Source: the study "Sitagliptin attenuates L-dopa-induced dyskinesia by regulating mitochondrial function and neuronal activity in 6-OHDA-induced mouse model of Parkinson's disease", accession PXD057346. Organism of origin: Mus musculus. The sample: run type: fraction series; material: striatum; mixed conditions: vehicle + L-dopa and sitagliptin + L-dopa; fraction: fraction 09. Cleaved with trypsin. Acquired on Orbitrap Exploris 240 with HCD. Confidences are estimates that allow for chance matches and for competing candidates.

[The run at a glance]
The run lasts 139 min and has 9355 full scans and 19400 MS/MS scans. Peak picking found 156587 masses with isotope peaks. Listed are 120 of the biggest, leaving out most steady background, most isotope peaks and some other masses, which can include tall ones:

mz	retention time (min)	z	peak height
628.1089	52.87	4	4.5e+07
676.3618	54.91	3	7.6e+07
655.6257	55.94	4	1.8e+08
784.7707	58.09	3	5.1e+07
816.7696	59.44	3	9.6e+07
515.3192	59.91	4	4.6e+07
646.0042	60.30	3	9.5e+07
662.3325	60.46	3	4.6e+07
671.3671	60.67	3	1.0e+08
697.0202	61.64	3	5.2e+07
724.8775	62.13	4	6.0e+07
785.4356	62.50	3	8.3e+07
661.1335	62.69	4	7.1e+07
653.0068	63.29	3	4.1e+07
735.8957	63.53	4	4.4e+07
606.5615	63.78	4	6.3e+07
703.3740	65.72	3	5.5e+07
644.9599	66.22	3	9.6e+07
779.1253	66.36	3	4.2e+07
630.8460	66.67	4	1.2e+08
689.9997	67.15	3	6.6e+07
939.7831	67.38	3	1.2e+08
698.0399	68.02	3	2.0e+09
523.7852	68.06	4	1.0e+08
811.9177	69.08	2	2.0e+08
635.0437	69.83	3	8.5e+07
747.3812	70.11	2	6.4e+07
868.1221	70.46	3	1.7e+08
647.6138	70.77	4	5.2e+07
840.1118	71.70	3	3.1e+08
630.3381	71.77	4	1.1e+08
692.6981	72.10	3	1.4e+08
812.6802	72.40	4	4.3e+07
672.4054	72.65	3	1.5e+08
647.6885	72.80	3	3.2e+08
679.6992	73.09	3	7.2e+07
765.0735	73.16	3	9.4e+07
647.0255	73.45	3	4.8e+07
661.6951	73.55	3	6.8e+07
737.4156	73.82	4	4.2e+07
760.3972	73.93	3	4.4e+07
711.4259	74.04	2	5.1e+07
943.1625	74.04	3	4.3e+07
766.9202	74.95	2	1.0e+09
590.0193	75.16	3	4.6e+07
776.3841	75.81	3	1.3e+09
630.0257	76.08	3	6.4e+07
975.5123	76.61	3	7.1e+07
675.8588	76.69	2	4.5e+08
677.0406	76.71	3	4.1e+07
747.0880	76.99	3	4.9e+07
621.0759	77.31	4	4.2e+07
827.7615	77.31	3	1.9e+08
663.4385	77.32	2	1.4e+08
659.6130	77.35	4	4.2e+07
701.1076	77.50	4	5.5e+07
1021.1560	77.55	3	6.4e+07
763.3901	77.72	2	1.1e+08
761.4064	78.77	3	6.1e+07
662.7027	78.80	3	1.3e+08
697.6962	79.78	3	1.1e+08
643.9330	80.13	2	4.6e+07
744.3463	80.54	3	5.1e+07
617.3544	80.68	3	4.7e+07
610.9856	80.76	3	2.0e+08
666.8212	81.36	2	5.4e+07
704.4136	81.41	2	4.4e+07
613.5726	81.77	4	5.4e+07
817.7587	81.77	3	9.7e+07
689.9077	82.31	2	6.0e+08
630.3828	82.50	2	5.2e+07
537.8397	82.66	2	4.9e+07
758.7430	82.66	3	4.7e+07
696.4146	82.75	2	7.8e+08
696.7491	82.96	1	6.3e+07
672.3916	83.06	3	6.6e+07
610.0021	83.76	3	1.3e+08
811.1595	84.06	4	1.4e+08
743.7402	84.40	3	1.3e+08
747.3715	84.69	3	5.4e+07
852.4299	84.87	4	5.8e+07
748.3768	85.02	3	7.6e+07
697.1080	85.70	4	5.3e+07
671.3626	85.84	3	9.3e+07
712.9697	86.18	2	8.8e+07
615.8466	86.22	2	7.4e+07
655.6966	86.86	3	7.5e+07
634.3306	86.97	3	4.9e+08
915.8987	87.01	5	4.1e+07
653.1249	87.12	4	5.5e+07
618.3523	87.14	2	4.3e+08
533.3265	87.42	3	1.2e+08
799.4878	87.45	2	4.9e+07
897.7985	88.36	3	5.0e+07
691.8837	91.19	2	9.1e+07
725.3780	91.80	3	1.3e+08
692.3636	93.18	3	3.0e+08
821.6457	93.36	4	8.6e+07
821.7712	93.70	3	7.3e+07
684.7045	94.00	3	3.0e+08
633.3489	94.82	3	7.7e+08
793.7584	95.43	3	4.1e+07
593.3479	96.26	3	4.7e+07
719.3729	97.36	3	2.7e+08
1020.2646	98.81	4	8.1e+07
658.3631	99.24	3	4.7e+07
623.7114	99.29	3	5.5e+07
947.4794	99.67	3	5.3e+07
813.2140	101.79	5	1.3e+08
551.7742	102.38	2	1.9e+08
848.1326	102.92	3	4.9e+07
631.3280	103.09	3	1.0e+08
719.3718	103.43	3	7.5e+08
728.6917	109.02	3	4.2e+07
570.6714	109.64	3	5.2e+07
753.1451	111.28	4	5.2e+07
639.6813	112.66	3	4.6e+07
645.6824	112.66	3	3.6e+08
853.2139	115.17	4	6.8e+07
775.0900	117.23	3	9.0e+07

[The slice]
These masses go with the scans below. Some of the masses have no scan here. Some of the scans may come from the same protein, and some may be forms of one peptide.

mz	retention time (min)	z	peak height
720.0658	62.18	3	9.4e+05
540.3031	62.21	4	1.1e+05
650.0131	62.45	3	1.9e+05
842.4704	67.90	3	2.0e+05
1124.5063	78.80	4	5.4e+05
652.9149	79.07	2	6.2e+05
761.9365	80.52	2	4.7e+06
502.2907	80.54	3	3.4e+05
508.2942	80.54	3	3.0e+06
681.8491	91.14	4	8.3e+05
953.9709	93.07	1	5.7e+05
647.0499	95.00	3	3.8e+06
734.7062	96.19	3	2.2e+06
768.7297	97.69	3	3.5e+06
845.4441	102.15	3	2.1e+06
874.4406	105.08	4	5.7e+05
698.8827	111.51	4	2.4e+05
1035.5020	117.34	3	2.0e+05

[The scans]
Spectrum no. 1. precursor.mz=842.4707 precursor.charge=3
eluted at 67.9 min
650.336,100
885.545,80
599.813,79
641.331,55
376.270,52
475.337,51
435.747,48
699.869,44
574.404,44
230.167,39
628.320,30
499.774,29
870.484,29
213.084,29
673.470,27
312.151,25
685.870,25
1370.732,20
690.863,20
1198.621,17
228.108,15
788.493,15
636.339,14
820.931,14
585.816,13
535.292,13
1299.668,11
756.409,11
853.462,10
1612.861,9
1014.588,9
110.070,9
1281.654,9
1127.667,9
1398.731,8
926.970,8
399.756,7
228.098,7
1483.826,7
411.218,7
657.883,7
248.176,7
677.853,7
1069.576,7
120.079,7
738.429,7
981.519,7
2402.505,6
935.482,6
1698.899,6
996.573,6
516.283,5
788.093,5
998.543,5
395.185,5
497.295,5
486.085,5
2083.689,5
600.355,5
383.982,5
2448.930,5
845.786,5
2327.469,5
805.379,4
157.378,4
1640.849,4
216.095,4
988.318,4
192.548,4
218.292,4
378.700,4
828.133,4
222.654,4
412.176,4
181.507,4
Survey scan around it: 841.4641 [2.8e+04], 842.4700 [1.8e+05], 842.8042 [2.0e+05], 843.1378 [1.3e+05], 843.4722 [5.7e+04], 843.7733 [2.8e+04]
Potential peptides:
1. (tmt)-QRQLDQAETVLEPDVVVK(tmt) (0.99)
Assigned peaks: y1 (376.270) | y2 (475.337) | y3 (574.404) | y4 (673.470) | y5 (788.493) | y6 (885.545) | y7 (1014.588) | y8 (1127.667) | b5 (870.484) | b5^2+ (435.747) | b6 (998.543) | b6^2+ (499.774) | b7 (1069.576) | b7^2+ (535.292) | b8 (1198.621) | b8^2+ (599.813) | b9 (1299.668) | b9^2+ (650.336) | b10 (1398.731) | b10^2+ (699.869) | b11^2+ (756.409) | b12 (1640.849) | b12^2+ (820.931) | b14^2+ (926.970) | y7-H2O (996.573) | b2-NH3 (497.295) | b4-NH3 (738.429) | b5-NH3 (853.462) | b6-NH3 (981.519) | b9-H2O (1281.654) | b9-H2O^2+ (641.331) | b10-H2O^2+ (690.863) | a10 (1370.732) | a12 (1612.861) | PD internal (213.084) | PDV internal (312.151) | PDVV internal (411.218) | intact tag (230.167)

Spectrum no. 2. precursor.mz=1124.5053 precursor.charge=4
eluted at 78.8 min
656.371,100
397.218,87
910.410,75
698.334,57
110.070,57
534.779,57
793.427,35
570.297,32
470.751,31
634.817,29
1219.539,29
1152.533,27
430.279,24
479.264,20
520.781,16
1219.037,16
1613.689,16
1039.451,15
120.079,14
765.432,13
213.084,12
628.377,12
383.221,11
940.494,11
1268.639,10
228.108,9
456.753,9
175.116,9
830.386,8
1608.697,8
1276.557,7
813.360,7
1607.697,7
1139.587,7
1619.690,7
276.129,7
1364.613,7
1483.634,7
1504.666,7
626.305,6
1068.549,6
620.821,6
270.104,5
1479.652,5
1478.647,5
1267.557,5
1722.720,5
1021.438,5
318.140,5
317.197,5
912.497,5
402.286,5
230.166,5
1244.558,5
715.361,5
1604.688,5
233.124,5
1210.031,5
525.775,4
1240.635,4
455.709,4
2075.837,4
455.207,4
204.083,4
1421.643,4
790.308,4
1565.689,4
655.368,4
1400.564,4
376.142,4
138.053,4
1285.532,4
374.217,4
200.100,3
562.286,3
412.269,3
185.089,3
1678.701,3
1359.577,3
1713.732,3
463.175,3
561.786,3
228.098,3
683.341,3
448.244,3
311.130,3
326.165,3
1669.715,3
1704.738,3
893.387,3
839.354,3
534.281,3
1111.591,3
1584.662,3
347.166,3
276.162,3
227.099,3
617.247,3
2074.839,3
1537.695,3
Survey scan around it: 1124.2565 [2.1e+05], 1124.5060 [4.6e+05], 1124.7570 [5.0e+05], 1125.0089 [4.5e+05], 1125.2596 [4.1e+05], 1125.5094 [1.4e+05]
Potential peptides:
1. (tmt)-SLPEHFQAEPYGLEDDTRSLAADDEGGPDLEPDYSTATR at M+1 (0.99)
Assigned peaks: y1 (175.116) | y2 (276.162) | y4 (448.244) | y6 (698.334) | y7 (813.360) | y8 (910.410) | y8^2+ (455.709) | y9 (1039.451) | y10 (1152.533) | y11 (1267.557) | y12 (1364.613) | y13 (1421.643) | y14 (1478.647) | y15 (1607.697) | y16 (1722.720) | y23^2+ (1219.037) | y24^2+ (1276.557) | y28^2+ (1483.634) | y30^2+ (1613.689) | y32^2+ (1713.732) | b1 (317.197) | b2 (430.279) | b4 (656.371) | b5 (793.427) | b5^2+ (397.218) | b6 (940.494) | b6^2+ (470.751) | b7 (1068.549) | b7^2+ (534.779) | b8 (1139.587) | b8^2+ (570.297) | b9^2+ (634.817) | b10^2+ (683.341) | b27^2+ (1565.689) | y8-NH3 (893.387) | y9-H2O (1021.438) | y23-H2O^2+ (1210.031) | y30-H2O^2+ (1604.688) | b2-H2O (412.269) | b7-H2O^2+ (525.775) | b8-NH3^2+ (561.786) | b9-NH3^2+ (626.305) | a2 (402.286) | a4 (628.377) | a5 (765.432) | a6 (912.497) | a8 (1111.591) | PD-CO internal (185.089) | QA internal (200.100) | PD internal (213.084) | PE internal (227.099) | GPD internal (270.104) | FQ internal (276.129) | PYG internal (318.140) | PDL internal (326.165) | FQA internal (347.166) | PDY internal (376.142) | PDLE internal (455.207) | PDYS internal (463.175) | imm H (110.070) | imm F (120.079) | intact tag (230.166) | b8-NH3^2+ 13C (562.286) | y23^2+ 13C (1219.539) | y14 13C (1479.652) | y15 13C (1608.697)

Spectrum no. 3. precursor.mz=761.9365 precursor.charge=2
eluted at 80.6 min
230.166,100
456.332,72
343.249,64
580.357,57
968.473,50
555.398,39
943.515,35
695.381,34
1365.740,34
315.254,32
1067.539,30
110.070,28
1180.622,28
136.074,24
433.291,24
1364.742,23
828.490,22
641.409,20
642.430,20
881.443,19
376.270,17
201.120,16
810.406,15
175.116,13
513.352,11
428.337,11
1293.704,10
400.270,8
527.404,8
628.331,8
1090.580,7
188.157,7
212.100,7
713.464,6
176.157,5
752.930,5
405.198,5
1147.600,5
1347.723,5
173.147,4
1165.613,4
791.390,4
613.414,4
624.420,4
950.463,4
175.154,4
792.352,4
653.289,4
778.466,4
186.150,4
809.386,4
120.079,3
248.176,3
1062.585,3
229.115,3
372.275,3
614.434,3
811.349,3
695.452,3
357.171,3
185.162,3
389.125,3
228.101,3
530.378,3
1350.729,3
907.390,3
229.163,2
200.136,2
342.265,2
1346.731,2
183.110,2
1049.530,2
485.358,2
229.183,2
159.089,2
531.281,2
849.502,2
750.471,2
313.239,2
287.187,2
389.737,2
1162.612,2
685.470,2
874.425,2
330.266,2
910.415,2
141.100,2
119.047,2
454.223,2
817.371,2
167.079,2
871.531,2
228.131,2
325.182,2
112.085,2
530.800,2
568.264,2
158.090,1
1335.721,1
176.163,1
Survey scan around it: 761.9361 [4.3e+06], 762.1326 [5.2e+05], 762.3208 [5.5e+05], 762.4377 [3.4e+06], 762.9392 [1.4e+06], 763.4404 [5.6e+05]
Potential peptides:
1. (tmt)-LLVSADDFGK(tmt) (0.99)
Assigned peaks: y1 (376.270) | y2 (433.291) | y3 (580.357) | y4 (695.381) | y5 (810.406) | y6 (881.443) | y7 (968.473) | y8 (1067.539) | y9 (1180.622) | b1 (343.249) | b2 (456.332) | b3 (555.398) | b4 (642.430) | b5 (713.464) | b6 (828.490) | b7 (943.515) | b8 (1090.580) | b9 (1147.600) | y7-H2O (950.463) | y8-H2O (1049.530) | y9-H2O (1162.612) | b4-H2O (624.420) | b5-H2O (695.452) | a1 (315.254) | a2 (428.337) | a3 (527.404) | a4 (614.434) | a5 (685.470) | a8 (1062.585) | p-H2O^2+ (752.930) | SADD internal (389.125) | imm F (120.079) | intact tag (230.166)

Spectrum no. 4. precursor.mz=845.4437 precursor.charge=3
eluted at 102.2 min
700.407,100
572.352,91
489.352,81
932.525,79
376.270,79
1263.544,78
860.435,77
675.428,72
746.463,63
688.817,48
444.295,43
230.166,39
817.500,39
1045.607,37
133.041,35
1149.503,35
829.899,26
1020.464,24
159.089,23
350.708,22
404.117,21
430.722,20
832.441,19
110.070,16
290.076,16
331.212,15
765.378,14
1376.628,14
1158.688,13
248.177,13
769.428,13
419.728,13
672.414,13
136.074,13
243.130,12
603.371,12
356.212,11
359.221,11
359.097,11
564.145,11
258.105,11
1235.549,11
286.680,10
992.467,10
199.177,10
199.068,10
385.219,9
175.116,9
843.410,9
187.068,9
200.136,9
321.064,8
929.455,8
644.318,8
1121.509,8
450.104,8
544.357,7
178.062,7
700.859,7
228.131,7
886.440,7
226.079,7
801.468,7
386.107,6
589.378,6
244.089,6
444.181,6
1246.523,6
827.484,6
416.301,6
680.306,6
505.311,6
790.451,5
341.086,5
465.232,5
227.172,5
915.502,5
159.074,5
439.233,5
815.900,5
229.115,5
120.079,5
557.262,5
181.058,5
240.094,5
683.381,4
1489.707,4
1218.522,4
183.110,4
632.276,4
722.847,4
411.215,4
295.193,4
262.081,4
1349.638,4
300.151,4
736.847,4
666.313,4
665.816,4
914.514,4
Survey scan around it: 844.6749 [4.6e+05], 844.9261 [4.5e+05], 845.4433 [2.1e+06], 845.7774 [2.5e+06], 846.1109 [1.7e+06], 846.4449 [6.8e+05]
Potential peptides:
1. (tmt)-TIQQC(cam)C(cam)ENILLN(deam)AAWLK(tmt) (0.99)
Assigned peaks: y1 (376.270) | y2 (489.352) | y3 (675.428) | y4 (746.463) | y5 (817.500) | y6 (932.525) | y7 (1045.607) | y8 (1158.688) | b1 (331.212) | b2 (444.295) | b3 (572.352) | b4 (700.407) | b5 (860.435) | b6 (1020.464) | b7 (1149.503) | b8 (1263.544) | b9 (1376.628) | b10 (1489.707) | y6-NH3 (915.502) | b4-NH3 (683.381) | b5-NH3 (843.410) | b8-NH3 (1246.523) | a2 (416.301) | a3 (544.357) | a4 (672.414) | a5 (832.441) | a6 (992.467) | a7 (1121.509) | a8 (1235.549) | N(deam)A-CO internal (159.074) | N(deam)A internal (187.068) | IL-CO internal (199.177) | NI-CO internal (200.136) | EN-H2O internal (226.079) | IL internal (227.172) | NI internal (228.131) | LN(deam) internal (229.115) | EN internal (244.089) | N(deam)AA internal (258.105) | C(cam)E-CO internal (262.081) | C(cam)E internal (290.076) | LN(deam)A internal (300.151) | C(cam)C(cam) internal (321.064) | C(cam)EN-H2O internal (386.107) | C(cam)EN internal (404.117) | N(deam)AAW internal (444.181) | C(cam)C(cam)E internal (450.104) | C(cam)C(cam)EN internal (564.145) | imm C(cam) (133.041) | imm W (159.089) | intact tag (230.166)

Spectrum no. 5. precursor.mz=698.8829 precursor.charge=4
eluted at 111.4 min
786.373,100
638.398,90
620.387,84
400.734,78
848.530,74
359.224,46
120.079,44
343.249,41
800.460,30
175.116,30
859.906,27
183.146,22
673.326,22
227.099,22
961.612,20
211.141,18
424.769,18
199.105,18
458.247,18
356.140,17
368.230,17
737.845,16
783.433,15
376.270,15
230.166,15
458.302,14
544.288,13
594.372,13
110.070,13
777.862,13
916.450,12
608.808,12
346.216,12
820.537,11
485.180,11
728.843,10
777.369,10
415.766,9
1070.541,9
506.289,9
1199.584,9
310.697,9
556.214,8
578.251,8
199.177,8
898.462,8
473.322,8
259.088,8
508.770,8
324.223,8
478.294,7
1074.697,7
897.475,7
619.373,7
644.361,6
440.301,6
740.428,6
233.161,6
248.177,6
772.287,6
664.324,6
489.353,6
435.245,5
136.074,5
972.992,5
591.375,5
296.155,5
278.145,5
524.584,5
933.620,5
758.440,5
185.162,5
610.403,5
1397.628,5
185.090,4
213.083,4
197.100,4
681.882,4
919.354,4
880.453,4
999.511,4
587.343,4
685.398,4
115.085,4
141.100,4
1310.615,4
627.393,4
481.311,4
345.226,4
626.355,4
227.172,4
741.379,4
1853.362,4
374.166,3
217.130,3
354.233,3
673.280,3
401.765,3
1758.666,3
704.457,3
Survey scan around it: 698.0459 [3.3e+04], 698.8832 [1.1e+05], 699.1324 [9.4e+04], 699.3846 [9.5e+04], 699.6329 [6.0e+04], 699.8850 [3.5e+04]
Potential peptides:
1. (tmt)-LPPTPLLLFPEEEATN(deam)GREGLLR (0.99)
Assigned peaks: y1 (175.116) | y4 (458.302) | y5 (587.343) | y7 (800.460) | y7^2+ (400.734) | y8^2+ (458.247) | y9^2+ (508.770) | y10^2+ (544.288) | y11^2+ (608.808) | y12^2+ (673.326) | y13^2+ (737.845) | y14^2+ (786.373) | y14^3+ (524.584) | y15^2+ (859.906) | y16^2+ (916.450) | y17^2+ (972.992) | b1 (343.249) | b2 (440.301) | b4 (638.398) | b6 (848.530) | b7 (961.612) | b8 (1074.697) | y7-NH3 (783.433) | y8-H2O (897.475) | y8-NH3 (898.462) | y9-NH3 (999.511) | y10-NH3 (1070.541) | y11-NH3 (1199.584) | y12-H2O^2+ (664.324) | y13-H2O^2+ (728.843) | y14-H2O^2+ (777.369) | y14-NH3^2+ (777.862) | b4-H2O (620.387) | a4 (610.403) | a6 (820.537) | a7 (933.620) | PL-CO internal (183.146) | PT internal (199.105) | LL-CO internal (199.177) | PL internal (211.141) | PE internal (227.099) | LL internal (227.172) | EE internal (259.088) | PPT-H2O internal (278.145) | PPT internal (296.155) | PLL internal (324.223) | PEE internal (356.140) | FPE internal (374.166) | PEEE internal (485.180) | PPTPL internal (506.289) | PEEEA internal (556.214) | PPTPLL internal (619.373) | imm F (120.079) | intact tag (230.166)

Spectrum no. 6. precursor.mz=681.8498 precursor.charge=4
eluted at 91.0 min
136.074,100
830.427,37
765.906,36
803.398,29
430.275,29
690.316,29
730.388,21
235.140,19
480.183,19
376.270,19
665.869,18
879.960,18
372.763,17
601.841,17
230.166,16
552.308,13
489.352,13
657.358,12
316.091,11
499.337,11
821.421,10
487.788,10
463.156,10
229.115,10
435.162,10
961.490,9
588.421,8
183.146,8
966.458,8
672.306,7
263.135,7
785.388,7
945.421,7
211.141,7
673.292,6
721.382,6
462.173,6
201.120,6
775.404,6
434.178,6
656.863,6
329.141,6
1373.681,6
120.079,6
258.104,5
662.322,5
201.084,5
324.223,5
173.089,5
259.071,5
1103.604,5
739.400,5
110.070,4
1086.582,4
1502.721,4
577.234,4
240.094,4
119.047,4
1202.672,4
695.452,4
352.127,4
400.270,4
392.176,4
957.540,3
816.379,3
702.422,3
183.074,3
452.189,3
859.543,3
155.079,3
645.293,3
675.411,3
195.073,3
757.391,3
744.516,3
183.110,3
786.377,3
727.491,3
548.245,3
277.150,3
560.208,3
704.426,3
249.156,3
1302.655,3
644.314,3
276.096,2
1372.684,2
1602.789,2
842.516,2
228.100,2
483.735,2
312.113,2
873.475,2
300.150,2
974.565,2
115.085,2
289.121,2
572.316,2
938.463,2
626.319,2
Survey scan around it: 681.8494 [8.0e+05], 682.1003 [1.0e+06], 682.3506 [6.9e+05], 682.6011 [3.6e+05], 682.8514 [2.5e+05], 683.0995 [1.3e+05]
Potential peptides:
1. QM(ox)GFPLIYVEAEQVEDDRVLK(tmt) (0.99)
Assigned peaks: y1 (376.270) | y2 (489.352) | y3 (588.421) | y4 (744.516) | y4^2+ (372.763) | y5 (859.543) | y5^2+ (430.275) | y6 (974.565) | y6^2+ (487.788) | y7 (1103.604) | y7^2+ (552.308) | y8 (1202.672) | y8^2+ (601.841) | y9^2+ (665.869) | y10^2+ (730.388) | y11^2+ (765.906) | y12^2+ (830.427) | y13^2+ (879.960) | y14^2+ (961.490) | b2 (276.096) | b4 (480.183) | b5 (577.234) | b6 (690.316) | b7 (803.398) | b8 (966.458) | y4-NH3 (727.491) | y5-NH3 (842.516) | y6-NH3 (957.540) | y7-NH3 (1086.582) | y9-H2O^2+ (656.863) | y9-NH3^2+ (657.358) | y10-H2O^2+ (721.382) | y11-NH3^2+ (757.391) | y12-H2O^2+ (821.421) | b2-NH3 (259.071) | b3-NH3 (316.091) | b4-H2O (462.173) | b4-NH3 (463.156) | b5-NH3 (560.208) | b6-CH4SO (626.319) | b6-H2O (672.306) | b6-NH3 (673.292) | b7-CH4SO (739.400) | b7-H2O (785.388) | b7-NH3 (786.377) | a4 (452.189) | a6 (662.322) | a7 (775.404) | a8 (938.463) | EA-CO internal (173.089) | EA-H2O internal (183.074) | PL-CO internal (183.146) | EA internal (201.084) | VE-CO internal (201.120) | PL internal (211.141) | VE internal (229.115) | YV-CO internal (235.140) | EQ-H2O internal (240.094) | IY-CO internal (249.156) | EQ internal (258.104) | YV internal (263.135) | IY internal (277.150) | VEA internal (300.150) | PLI internal (324.223) | AEQ internal (329.141) | M(ox)GF internal (352.127) | YVE internal (392.176) | imm F (120.079) | imm Y (136.074) | intact tag (230.166)

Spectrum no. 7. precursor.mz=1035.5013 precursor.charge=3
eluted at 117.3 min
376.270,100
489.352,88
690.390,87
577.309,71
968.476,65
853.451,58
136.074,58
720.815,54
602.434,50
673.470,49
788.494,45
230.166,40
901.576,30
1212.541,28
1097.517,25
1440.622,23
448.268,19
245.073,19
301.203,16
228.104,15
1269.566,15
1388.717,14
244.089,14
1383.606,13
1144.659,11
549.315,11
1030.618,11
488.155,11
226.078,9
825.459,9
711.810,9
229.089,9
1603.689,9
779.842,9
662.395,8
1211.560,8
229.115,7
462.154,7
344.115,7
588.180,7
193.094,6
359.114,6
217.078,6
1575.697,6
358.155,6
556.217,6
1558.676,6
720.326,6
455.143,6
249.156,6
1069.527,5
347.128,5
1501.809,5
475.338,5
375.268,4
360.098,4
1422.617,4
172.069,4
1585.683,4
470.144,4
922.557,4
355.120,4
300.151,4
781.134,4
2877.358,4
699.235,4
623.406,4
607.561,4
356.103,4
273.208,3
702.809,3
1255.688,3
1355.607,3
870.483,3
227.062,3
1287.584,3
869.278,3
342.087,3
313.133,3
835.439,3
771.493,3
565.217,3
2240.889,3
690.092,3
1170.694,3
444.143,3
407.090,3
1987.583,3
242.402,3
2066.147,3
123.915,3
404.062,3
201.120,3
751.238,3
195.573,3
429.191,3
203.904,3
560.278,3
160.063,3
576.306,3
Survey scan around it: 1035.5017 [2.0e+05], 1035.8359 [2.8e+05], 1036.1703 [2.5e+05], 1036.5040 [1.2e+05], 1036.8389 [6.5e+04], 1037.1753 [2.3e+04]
Potential peptides: unknown

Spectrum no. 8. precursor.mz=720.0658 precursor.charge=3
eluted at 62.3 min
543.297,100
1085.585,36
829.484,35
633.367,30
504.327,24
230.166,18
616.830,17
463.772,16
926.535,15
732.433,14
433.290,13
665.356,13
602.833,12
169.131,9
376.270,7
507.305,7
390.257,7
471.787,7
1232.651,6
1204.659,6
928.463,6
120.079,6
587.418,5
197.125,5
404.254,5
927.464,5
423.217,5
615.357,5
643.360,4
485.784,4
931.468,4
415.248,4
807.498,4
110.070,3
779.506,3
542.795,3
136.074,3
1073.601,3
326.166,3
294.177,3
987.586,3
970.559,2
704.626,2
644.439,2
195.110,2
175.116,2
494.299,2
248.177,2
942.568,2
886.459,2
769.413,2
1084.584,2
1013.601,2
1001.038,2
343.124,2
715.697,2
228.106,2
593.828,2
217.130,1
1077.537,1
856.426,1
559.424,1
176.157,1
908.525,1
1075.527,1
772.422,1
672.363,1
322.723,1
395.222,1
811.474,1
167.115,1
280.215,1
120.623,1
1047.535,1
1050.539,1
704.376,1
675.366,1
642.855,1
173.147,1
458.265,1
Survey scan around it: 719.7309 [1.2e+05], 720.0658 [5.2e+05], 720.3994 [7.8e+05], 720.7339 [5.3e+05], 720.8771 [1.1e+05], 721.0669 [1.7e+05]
Potential peptides:
1. (tmt)-K(tmt)GYYDFPPVEAGK(tmt) (0.99)
Assigned peaks: y1 (376.270) | y2 (433.290) | y3 (504.327) | y4 (633.367) | y5 (732.433) | y6 (829.484) | y6^2+ (415.248) | y7 (926.535) | y7^2+ (463.772) | y8 (1073.601) | b1 (587.418) | b2 (644.439) | b2^2+ (322.723) | b3 (807.498) | b3^2+ (404.254) | b4 (970.559) | b4^2+ (485.784) | b5 (1085.585) | b5^2+ (543.297) | b6 (1232.651) | b6^2+ (616.830) | b7^2+ (665.356) | y4-H2O (615.357) | y6-H2O (811.474) | y7-H2O (908.525) | a1 (559.424) | a3 (779.506) | a4 (942.568) | a6 (1204.659) | PP-CO internal (167.115) | PV-CO internal (169.131) | PP internal (195.110) | PV internal (197.125) | PPV internal (294.177) | PVE internal (326.166) | PPVE internal (423.217) | imm F (120.079) | imm Y (136.074) | intact tag (230.166)

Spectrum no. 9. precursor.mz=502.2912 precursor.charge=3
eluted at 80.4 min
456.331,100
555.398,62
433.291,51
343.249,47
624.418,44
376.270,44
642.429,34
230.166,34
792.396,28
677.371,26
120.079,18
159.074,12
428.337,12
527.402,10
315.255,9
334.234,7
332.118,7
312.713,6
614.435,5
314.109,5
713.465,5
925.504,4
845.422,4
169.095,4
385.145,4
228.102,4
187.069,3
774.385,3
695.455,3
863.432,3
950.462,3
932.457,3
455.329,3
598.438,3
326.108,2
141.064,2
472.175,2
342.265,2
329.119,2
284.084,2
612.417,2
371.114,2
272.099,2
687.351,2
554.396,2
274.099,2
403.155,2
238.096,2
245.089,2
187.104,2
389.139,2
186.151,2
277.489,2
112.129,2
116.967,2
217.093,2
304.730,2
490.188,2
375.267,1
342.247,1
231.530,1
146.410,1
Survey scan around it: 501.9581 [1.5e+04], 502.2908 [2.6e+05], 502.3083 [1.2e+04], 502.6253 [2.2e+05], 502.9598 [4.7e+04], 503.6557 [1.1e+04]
Relative to scan 3, this peptide measures about 18.01 Da lighter. The peaks in common include scan 3's b1, b2, b3, b4, b5, y1 and y2. Moved by the same mass: scan 3's b7 to 925.504, y4 to 677.371, y5 to 792.396, y6 to 863.432, y7 to 950.462.
Potential peptides:
1. (tmt)-LLVSADD(-h2o)FGK(tmt) (0.85)
Assigned peaks: y1 (376.270) | y2 (433.291) | y4 (677.371) | y5 (792.396) | y6 (863.432) | y7 (950.462) | b1 (343.249) | b2 (456.331) | b3 (555.398) | b4 (642.429) | b5 (713.465) | b7 (925.504) | y5-H2O (774.385) | y6-H2O (845.422) | y7-H2O (932.457) | b4-H2O (624.418) | b5-H2O (695.455) | a1 (315.255) | a2 (428.337) | a3 (527.402) | a4 (614.435) | SA-H2O internal (141.064) | SA internal (159.074) | VS-H2O internal (169.095) | AD internal (187.069) | VS internal (187.104) | D(-h2o)F-CO internal (217.093) | D(-h2o)F internal (245.089) | SAD internal (274.099) | ADD(-h2o) internal (284.084) | SADD(-h2o) internal (371.114) | imm F (120.079) | intact tag (230.166)

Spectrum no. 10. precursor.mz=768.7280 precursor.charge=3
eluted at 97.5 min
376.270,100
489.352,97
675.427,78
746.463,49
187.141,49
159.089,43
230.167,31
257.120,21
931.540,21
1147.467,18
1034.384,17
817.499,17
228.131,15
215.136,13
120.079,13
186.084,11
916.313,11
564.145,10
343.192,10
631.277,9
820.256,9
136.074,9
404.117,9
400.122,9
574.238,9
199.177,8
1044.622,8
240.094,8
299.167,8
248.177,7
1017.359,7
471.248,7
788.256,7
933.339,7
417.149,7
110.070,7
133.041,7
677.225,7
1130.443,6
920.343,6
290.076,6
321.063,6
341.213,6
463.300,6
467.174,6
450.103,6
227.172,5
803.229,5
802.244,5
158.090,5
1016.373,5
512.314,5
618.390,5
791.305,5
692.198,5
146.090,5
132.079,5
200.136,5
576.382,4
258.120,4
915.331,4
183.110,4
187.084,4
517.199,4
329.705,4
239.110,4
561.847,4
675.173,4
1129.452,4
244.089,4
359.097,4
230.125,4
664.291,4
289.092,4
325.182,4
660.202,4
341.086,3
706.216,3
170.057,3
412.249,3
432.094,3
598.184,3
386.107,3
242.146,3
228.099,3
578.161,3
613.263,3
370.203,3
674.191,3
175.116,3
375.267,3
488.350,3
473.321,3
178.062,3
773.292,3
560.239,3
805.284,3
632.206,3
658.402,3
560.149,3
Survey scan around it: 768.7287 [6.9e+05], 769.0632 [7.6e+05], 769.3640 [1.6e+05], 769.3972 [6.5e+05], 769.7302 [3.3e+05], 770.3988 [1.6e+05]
Against scan 4, the neutral mass is about 230.15 Da lighter. Shared peaks include scan 4's y1, y2, y3, y4 and y5.
Potential peptides:
1. TIQQC(cam)C(cam)ENILLNAAWLK(tmt) (0.99)
Assigned peaks: y1 (376.270) | y2 (489.352) | y3 (675.427) | y4 (746.463) | y5 (817.499) | y6 (931.540) | y7 (1044.622) | b2 (215.136) | b3 (343.192) | b4 (471.248) | b5 (631.277) | b6 (791.305) | b7 (920.343) | b8 (1034.384) | b9 (1147.467) | y3-NH3 (658.402) | y3-NH3^2+ (329.705) | b3-H2O (325.182) | b5-H2O (613.263) | b6-H2O (773.292) | b8-H2O (1016.373) | b8-NH3 (1017.359) | b9-H2O (1129.452) | b9-NH3 (1130.443) | a2 (187.141) | NA-CO internal (158.090) | NA internal (186.084) | IL-CO internal (199.177) | NI-CO internal (200.136) | IL internal (227.172) | NI internal (228.131) | AW-CO internal (230.125) | IQ internal (242.146) | EN internal (244.089) | QQ internal (257.120) | AW internal (258.120) | QC(cam) internal (289.092) | C(cam)E internal (290.076) | LNA internal (299.167) | C(cam)C(cam) internal (321.063) | NIL internal (341.213) | IQQ internal (370.203) | C(cam)EN-H2O internal (386.107) | C(cam)EN internal (404.117) | LLNA internal (412.249) | QQC(cam) internal (417.149) | C(cam)C(cam)E-H2O internal (432.094) | C(cam)C(cam)E internal (450.103) | C(cam)ENI internal (517.199) | C(cam)C(cam)EN internal (564.145) | QC(cam)C(cam)E internal (578.161) | imm C(cam) (133.041) | imm W (159.089) | intact tag (230.167)

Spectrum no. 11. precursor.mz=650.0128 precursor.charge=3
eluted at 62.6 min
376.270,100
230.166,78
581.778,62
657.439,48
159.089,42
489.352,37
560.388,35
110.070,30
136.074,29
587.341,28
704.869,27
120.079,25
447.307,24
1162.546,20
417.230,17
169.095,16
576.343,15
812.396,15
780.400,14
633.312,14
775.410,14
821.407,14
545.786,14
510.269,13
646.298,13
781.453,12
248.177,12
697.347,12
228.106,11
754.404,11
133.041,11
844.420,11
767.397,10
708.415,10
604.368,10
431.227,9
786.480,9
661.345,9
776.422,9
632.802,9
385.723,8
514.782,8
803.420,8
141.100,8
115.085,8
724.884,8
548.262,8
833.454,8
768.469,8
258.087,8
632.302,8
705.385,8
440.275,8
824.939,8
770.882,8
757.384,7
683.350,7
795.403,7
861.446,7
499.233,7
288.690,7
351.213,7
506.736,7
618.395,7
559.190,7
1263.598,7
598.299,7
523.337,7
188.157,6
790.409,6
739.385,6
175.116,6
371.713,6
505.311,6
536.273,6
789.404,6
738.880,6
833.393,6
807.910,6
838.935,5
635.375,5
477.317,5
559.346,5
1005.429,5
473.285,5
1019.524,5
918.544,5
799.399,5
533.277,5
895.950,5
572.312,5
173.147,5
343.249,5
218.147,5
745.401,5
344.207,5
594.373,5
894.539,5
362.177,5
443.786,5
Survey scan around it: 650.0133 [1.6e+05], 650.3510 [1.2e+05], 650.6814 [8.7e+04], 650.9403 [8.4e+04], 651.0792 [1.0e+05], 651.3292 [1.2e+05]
Potential peptides:
1. (tmt)-RAFPC(cam)WDEPAIK(tmt) (0.99)
Assigned peaks: y1 (376.270) | y2 (489.352) | y3 (560.388) | y4 (657.439) | y5 (786.480) | b3 (604.368) | b4^2+ (351.213) | b5 (861.446) | b5^2+ (431.227) | b7 (1162.546) | b7^2+ (581.778) | b8^2+ (646.298) | y5-H2O (768.469) | b2-NH3 (440.275) | b3-NH3 (587.341) | b5-NH3 (844.420) | a5 (833.454) | PC(cam)WD internal (559.190) | imm F (120.079) | imm C(cam) (133.041) | imm W (159.089) | intact tag (230.166)

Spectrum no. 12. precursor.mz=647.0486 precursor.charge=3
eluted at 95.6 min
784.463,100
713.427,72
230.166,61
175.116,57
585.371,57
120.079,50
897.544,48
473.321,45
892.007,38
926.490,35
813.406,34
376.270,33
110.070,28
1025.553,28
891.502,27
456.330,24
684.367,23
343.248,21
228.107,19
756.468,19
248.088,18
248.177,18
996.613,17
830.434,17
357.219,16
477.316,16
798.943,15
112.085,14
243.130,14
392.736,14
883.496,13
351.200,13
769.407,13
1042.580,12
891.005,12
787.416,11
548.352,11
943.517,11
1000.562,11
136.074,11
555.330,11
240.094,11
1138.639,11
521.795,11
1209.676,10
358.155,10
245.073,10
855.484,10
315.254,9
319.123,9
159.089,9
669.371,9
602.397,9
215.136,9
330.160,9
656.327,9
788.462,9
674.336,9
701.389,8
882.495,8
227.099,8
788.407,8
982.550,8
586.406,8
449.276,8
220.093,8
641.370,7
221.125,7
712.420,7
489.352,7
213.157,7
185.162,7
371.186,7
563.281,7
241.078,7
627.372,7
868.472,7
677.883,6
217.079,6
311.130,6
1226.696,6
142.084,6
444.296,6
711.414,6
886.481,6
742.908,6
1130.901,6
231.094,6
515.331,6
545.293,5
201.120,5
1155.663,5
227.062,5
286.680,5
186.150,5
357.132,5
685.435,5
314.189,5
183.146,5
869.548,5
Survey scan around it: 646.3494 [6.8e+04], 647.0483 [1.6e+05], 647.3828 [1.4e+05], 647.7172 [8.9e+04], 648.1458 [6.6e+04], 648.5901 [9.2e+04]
Potential peptides:
1. (tmt)-LLEQALVIEEQLRR (0.99)
Assigned peaks: y1 (175.116) | y3 (444.296) | y4^2+ (286.680) | y5 (701.389) | y5^2+ (351.200) | y6 (830.434) | y7 (943.517) | y8 (1042.580) | y8^2+ (521.795) | y9 (1155.663) | y10 (1226.696) | y11^2+ (677.883) | y13^2+ (798.943) | b1 (343.248) | b2 (456.330) | b3 (585.371) | b4 (713.427) | b5 (784.463) | b6 (897.544) | b7 (996.613) | y2-NH3 (314.189) | y4-NH3 (555.330) | y5-NH3 (684.367) | y6-NH3 (813.406) | y7-NH3 (926.490) | y8-NH3 (1025.553) | y9-NH3 (1138.639) | y10-NH3 (1209.676) | y11-NH3^2+ (669.371) | a1 (315.254) | a4 (685.435) | a5 (756.468) | a6 (869.548) | p-NH3^3+ (641.370) | LV-CO internal (185.162) | LV internal (213.157) | LE-CO internal (215.136) | LE internal (243.130) | LEQ internal (371.186) | imm R-NH3 (112.085) | intact tag (230.166)

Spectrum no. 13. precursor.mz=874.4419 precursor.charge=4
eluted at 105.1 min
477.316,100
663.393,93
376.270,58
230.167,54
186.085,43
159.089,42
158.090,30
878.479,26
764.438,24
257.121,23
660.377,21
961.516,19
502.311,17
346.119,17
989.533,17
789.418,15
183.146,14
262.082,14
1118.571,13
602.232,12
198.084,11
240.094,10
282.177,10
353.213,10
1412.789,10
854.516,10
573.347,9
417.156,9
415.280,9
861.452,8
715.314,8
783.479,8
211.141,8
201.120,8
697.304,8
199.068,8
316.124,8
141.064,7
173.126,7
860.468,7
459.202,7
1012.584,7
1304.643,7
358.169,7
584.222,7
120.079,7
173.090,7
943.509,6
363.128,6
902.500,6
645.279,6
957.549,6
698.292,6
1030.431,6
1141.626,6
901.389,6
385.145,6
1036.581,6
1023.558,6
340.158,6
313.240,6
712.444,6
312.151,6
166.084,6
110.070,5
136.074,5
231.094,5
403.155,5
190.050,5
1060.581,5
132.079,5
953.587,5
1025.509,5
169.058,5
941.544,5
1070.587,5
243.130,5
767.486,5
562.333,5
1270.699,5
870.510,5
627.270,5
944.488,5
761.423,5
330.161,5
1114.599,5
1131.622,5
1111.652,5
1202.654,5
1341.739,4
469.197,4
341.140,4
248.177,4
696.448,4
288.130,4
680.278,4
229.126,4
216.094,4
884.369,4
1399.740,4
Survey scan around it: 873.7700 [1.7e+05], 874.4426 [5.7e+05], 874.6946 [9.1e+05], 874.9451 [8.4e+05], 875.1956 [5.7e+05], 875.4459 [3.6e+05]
Potential peptides:
1. NAATEDLWESLESASGK(tmt)PIAAVM(ox)NTWTK(tmt) (0.90)
Assigned peaks: y1 (376.270) | y2 (477.316) | y3 (663.393) | y4 (764.438) | y5 (878.479) | y6 (1025.509) | b2 (186.085) | b3 (257.121) | b4 (358.169) | b6 (602.232) | b7 (715.314) | b8 (901.389) | b9 (1030.431) | y5-H2O (860.468) | y5-NH3 (861.452) | y6-CH4SO (961.516) | y7-CH4SO (1060.581) | y8-CH4SO (1131.622) | y9-CH4SO (1202.654) | y11-CH4SO (1412.789) | b2-NH3 (169.058) | b3-NH3 (240.094) | b4-H2O (340.158) | b4-NH3 (341.140) | b5-H2O (469.197) | b6-H2O (584.222) | b7-H2O (697.304) | b7-NH3 (698.292) | b8-NH3 (884.369) | a2 (158.090) | a3 (229.126) | AT internal (173.090) | SL-CO internal (173.126) | PI-CO internal (183.146) | NT-H2O internal (198.084) | SL internal (201.120) | PI internal (211.141) | NT internal (216.094) | TE internal (231.094) | LE internal (243.130) | M(ox)N internal (262.082) | PIA internal (282.177) | TW internal (288.130) | ESL-H2O internal (312.151) | WE internal (316.124) | ESL internal (330.161) | TED internal (346.119) | PIAA internal (353.213) | M(ox)NT internal (363.128) | WES-H2O internal (385.145) | WES internal (403.155) | GK(tmt) internal (415.280) | ATED internal (417.156) | TEDL internal (459.202) | SGK(tmt) internal (502.311) | ASGK(tmt) internal (573.347) | imm W (159.089) | intact tag (230.167)

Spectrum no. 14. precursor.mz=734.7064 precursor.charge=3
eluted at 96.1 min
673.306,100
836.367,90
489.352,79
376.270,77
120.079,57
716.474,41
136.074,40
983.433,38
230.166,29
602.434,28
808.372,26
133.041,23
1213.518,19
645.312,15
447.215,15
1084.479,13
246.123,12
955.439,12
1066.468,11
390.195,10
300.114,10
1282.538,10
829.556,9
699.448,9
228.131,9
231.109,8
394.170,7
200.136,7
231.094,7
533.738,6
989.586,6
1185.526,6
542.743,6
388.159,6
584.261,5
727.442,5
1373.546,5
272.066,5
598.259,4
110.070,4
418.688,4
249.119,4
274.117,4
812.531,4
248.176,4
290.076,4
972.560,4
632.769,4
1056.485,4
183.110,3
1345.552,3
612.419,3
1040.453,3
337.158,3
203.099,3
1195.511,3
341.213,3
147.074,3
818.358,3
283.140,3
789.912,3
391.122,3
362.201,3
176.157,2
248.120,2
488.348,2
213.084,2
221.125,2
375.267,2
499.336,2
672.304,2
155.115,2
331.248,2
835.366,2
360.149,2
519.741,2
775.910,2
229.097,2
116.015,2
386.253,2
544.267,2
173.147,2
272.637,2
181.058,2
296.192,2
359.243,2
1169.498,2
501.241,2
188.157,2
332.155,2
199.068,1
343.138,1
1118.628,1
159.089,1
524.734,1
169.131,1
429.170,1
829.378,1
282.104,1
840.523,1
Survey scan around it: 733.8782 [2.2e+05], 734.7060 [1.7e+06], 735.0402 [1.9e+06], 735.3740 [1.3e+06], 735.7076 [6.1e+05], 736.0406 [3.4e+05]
Potential peptides:
1. (tmt)-C(cam)GPEYFTEC(cam)LNLIK(tmt) (0.99)
Assigned peaks: y1 (376.270) | y2 (489.352) | y3 (602.434) | y4 (716.474) | y5 (829.556) | y6 (989.586) | y7 (1118.628) | b1 (390.195) | b2 (447.215) | b3 (544.267) | b4 (673.306) | b5 (836.367) | b6 (983.433) | b7 (1084.479) | b8 (1213.518) | b9 (1373.546) | y1-NH3 (359.243) | y4-NH3 (699.448) | y5-NH3 (812.531) | y6-NH3 (972.560) | b5-H2O (818.358) | b7-H2O (1066.468) | b8-H2O (1195.511) | a1 (362.201) | a4 (645.312) | a5 (808.372) | a6 (955.439) | a7 (1056.485) | a8 (1185.526) | a9 (1345.552) | LN-CO internal (200.136) | TE-CO internal (203.099) | TE-H2O internal (213.084) | FT-CO internal (221.125) | LN internal (228.131) | TE internal (231.094) | FT-H2O internal (231.109) | C(cam)L-CO internal (246.123) | FT internal (249.119) | EC(cam)-H2O internal (272.066) | C(cam)L internal (274.117) | EC(cam) internal (290.076) | LNL internal (341.213) | C(cam)LN internal (388.159) | TEC(cam) internal (391.122) | C(cam)LNL internal (501.241) | imm F (120.079) | imm C(cam) (133.041) | imm Y (136.074) | intact tag (230.166)

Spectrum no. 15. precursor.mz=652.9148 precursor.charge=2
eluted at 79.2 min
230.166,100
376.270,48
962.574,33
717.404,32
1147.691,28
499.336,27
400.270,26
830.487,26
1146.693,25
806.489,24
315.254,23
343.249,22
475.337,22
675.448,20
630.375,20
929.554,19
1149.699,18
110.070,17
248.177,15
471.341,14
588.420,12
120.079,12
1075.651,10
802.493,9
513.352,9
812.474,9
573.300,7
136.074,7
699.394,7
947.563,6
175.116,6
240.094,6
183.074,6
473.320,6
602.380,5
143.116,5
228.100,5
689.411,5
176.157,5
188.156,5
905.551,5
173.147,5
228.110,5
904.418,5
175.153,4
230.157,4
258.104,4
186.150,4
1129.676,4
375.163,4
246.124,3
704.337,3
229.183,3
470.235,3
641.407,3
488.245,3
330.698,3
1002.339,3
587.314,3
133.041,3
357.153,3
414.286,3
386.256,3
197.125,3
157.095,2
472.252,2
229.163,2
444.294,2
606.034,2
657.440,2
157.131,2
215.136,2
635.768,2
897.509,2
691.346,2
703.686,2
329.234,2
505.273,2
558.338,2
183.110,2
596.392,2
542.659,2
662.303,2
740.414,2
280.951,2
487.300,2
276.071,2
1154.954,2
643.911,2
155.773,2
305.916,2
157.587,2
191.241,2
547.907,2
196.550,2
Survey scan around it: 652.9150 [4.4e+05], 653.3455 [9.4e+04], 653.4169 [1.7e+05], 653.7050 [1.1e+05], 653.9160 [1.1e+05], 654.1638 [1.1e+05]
Potential peptides:
1. (tmt)-IGVMSLVK(tmt) (0.99)
Assigned peaks: y1 (376.270) | y2 (475.337) | y3 (588.420) | y4 (675.448) | y5 (806.489) | y6 (905.551) | y7 (962.574) | b1 (343.249) | b2 (400.270) | b3 (499.336) | b4 (630.375) | b5 (717.404) | b6 (830.487) | b7 (929.554) | y4-H2O (657.440) | b5-H2O (699.394) | b6-H2O (812.474) | a1 (315.254) | a3 (471.341) | a4 (602.380) | a5 (689.411) | a6 (802.493) | p-H2O^2+ (643.911) | GV internal (157.095) | GVMS internal (375.163) | intact tag (230.166)

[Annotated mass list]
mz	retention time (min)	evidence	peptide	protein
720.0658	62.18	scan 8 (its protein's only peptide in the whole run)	(tmt)-K(tmt)GYYDFPPVEAGK(tmt)	RIKEN cDNA D430041D05 gene (A0A2R8VKG2) (rests on one peptide)
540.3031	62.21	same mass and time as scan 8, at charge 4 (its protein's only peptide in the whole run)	(tmt)-K(tmt)GYYDFPPVEAGK(tmt)	RIKEN cDNA D430041D05 gene (A0A2R8VKG2) (rests on one peptide)
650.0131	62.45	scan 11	(tmt)-RAFPC(cam)WDEPAIK(tmt)	Npepps
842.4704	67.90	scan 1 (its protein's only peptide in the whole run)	(tmt)-QRQLDQAETVLEPDVVVK(tmt)	Selenos (rests on one peptide)
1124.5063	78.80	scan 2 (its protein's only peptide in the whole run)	(tmt)-SLPEHFQAEPYGLEDDTRSLAADDEGGPDLEPDYSTATR at M+1	Arvcf (rests on one peptide)
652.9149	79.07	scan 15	(tmt)-IGVMSLVK(tmt)	Chd3
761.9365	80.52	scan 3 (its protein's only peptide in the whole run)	(tmt)-LLVSADDFGK(tmt)	Eml2 (rests on one peptide)
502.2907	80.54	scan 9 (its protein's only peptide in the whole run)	(tmt)-LLVSADD(-h2o)FGK(tmt)	Eml2 (rests on one peptide)
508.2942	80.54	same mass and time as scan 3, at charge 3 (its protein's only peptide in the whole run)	(tmt)-LLVSADDFGK(tmt)	Eml2 (rests on one peptide)
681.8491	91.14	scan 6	QM(ox)GFPLIYVEAEQVEDDRVLK(tmt)	Npepps
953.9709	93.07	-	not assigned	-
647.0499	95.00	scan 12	(tmt)-LLEQALVIEEQLRR	Chd3 (or a close relative)
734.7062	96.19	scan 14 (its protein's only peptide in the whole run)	(tmt)-C(cam)GPEYFTEC(cam)LNLIK(tmt)	Elp1 (rests on one peptide)
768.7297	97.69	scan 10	TIQQC(cam)C(cam)ENILLNAAWLK(tmt)	Npepps
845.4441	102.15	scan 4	(tmt)-TIQQC(cam)C(cam)ENILLN(deam)AAWLK(tmt)	Npepps
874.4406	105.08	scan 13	NAATEDLWESLESASGK(tmt)PIAAVM(ox)NTWTK(tmt)	Npepps
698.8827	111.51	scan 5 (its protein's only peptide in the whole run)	(tmt)-LPPTPLLLFPEEEATN(deam)GREGLLR	Aup1 (rests on one peptide)
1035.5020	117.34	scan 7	not assigned	-

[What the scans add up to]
- Scans 4, 6, 10, 11 and 13: 4 peptides of Puromycin-sensitive aminopeptidase (Npepps, Q11011). These scans cover residues 187-198, 473-521 and 884-900 of its 920 residues.
- Scans 12 and 15: 2 peptides of Chromodomain helicase DNA binding protein 3 (Chd3, B1AR17). These scans cover residues 1544-1551 and 1852-1865 of its 2055 residues. 1 of the peptides could also come from a close relative.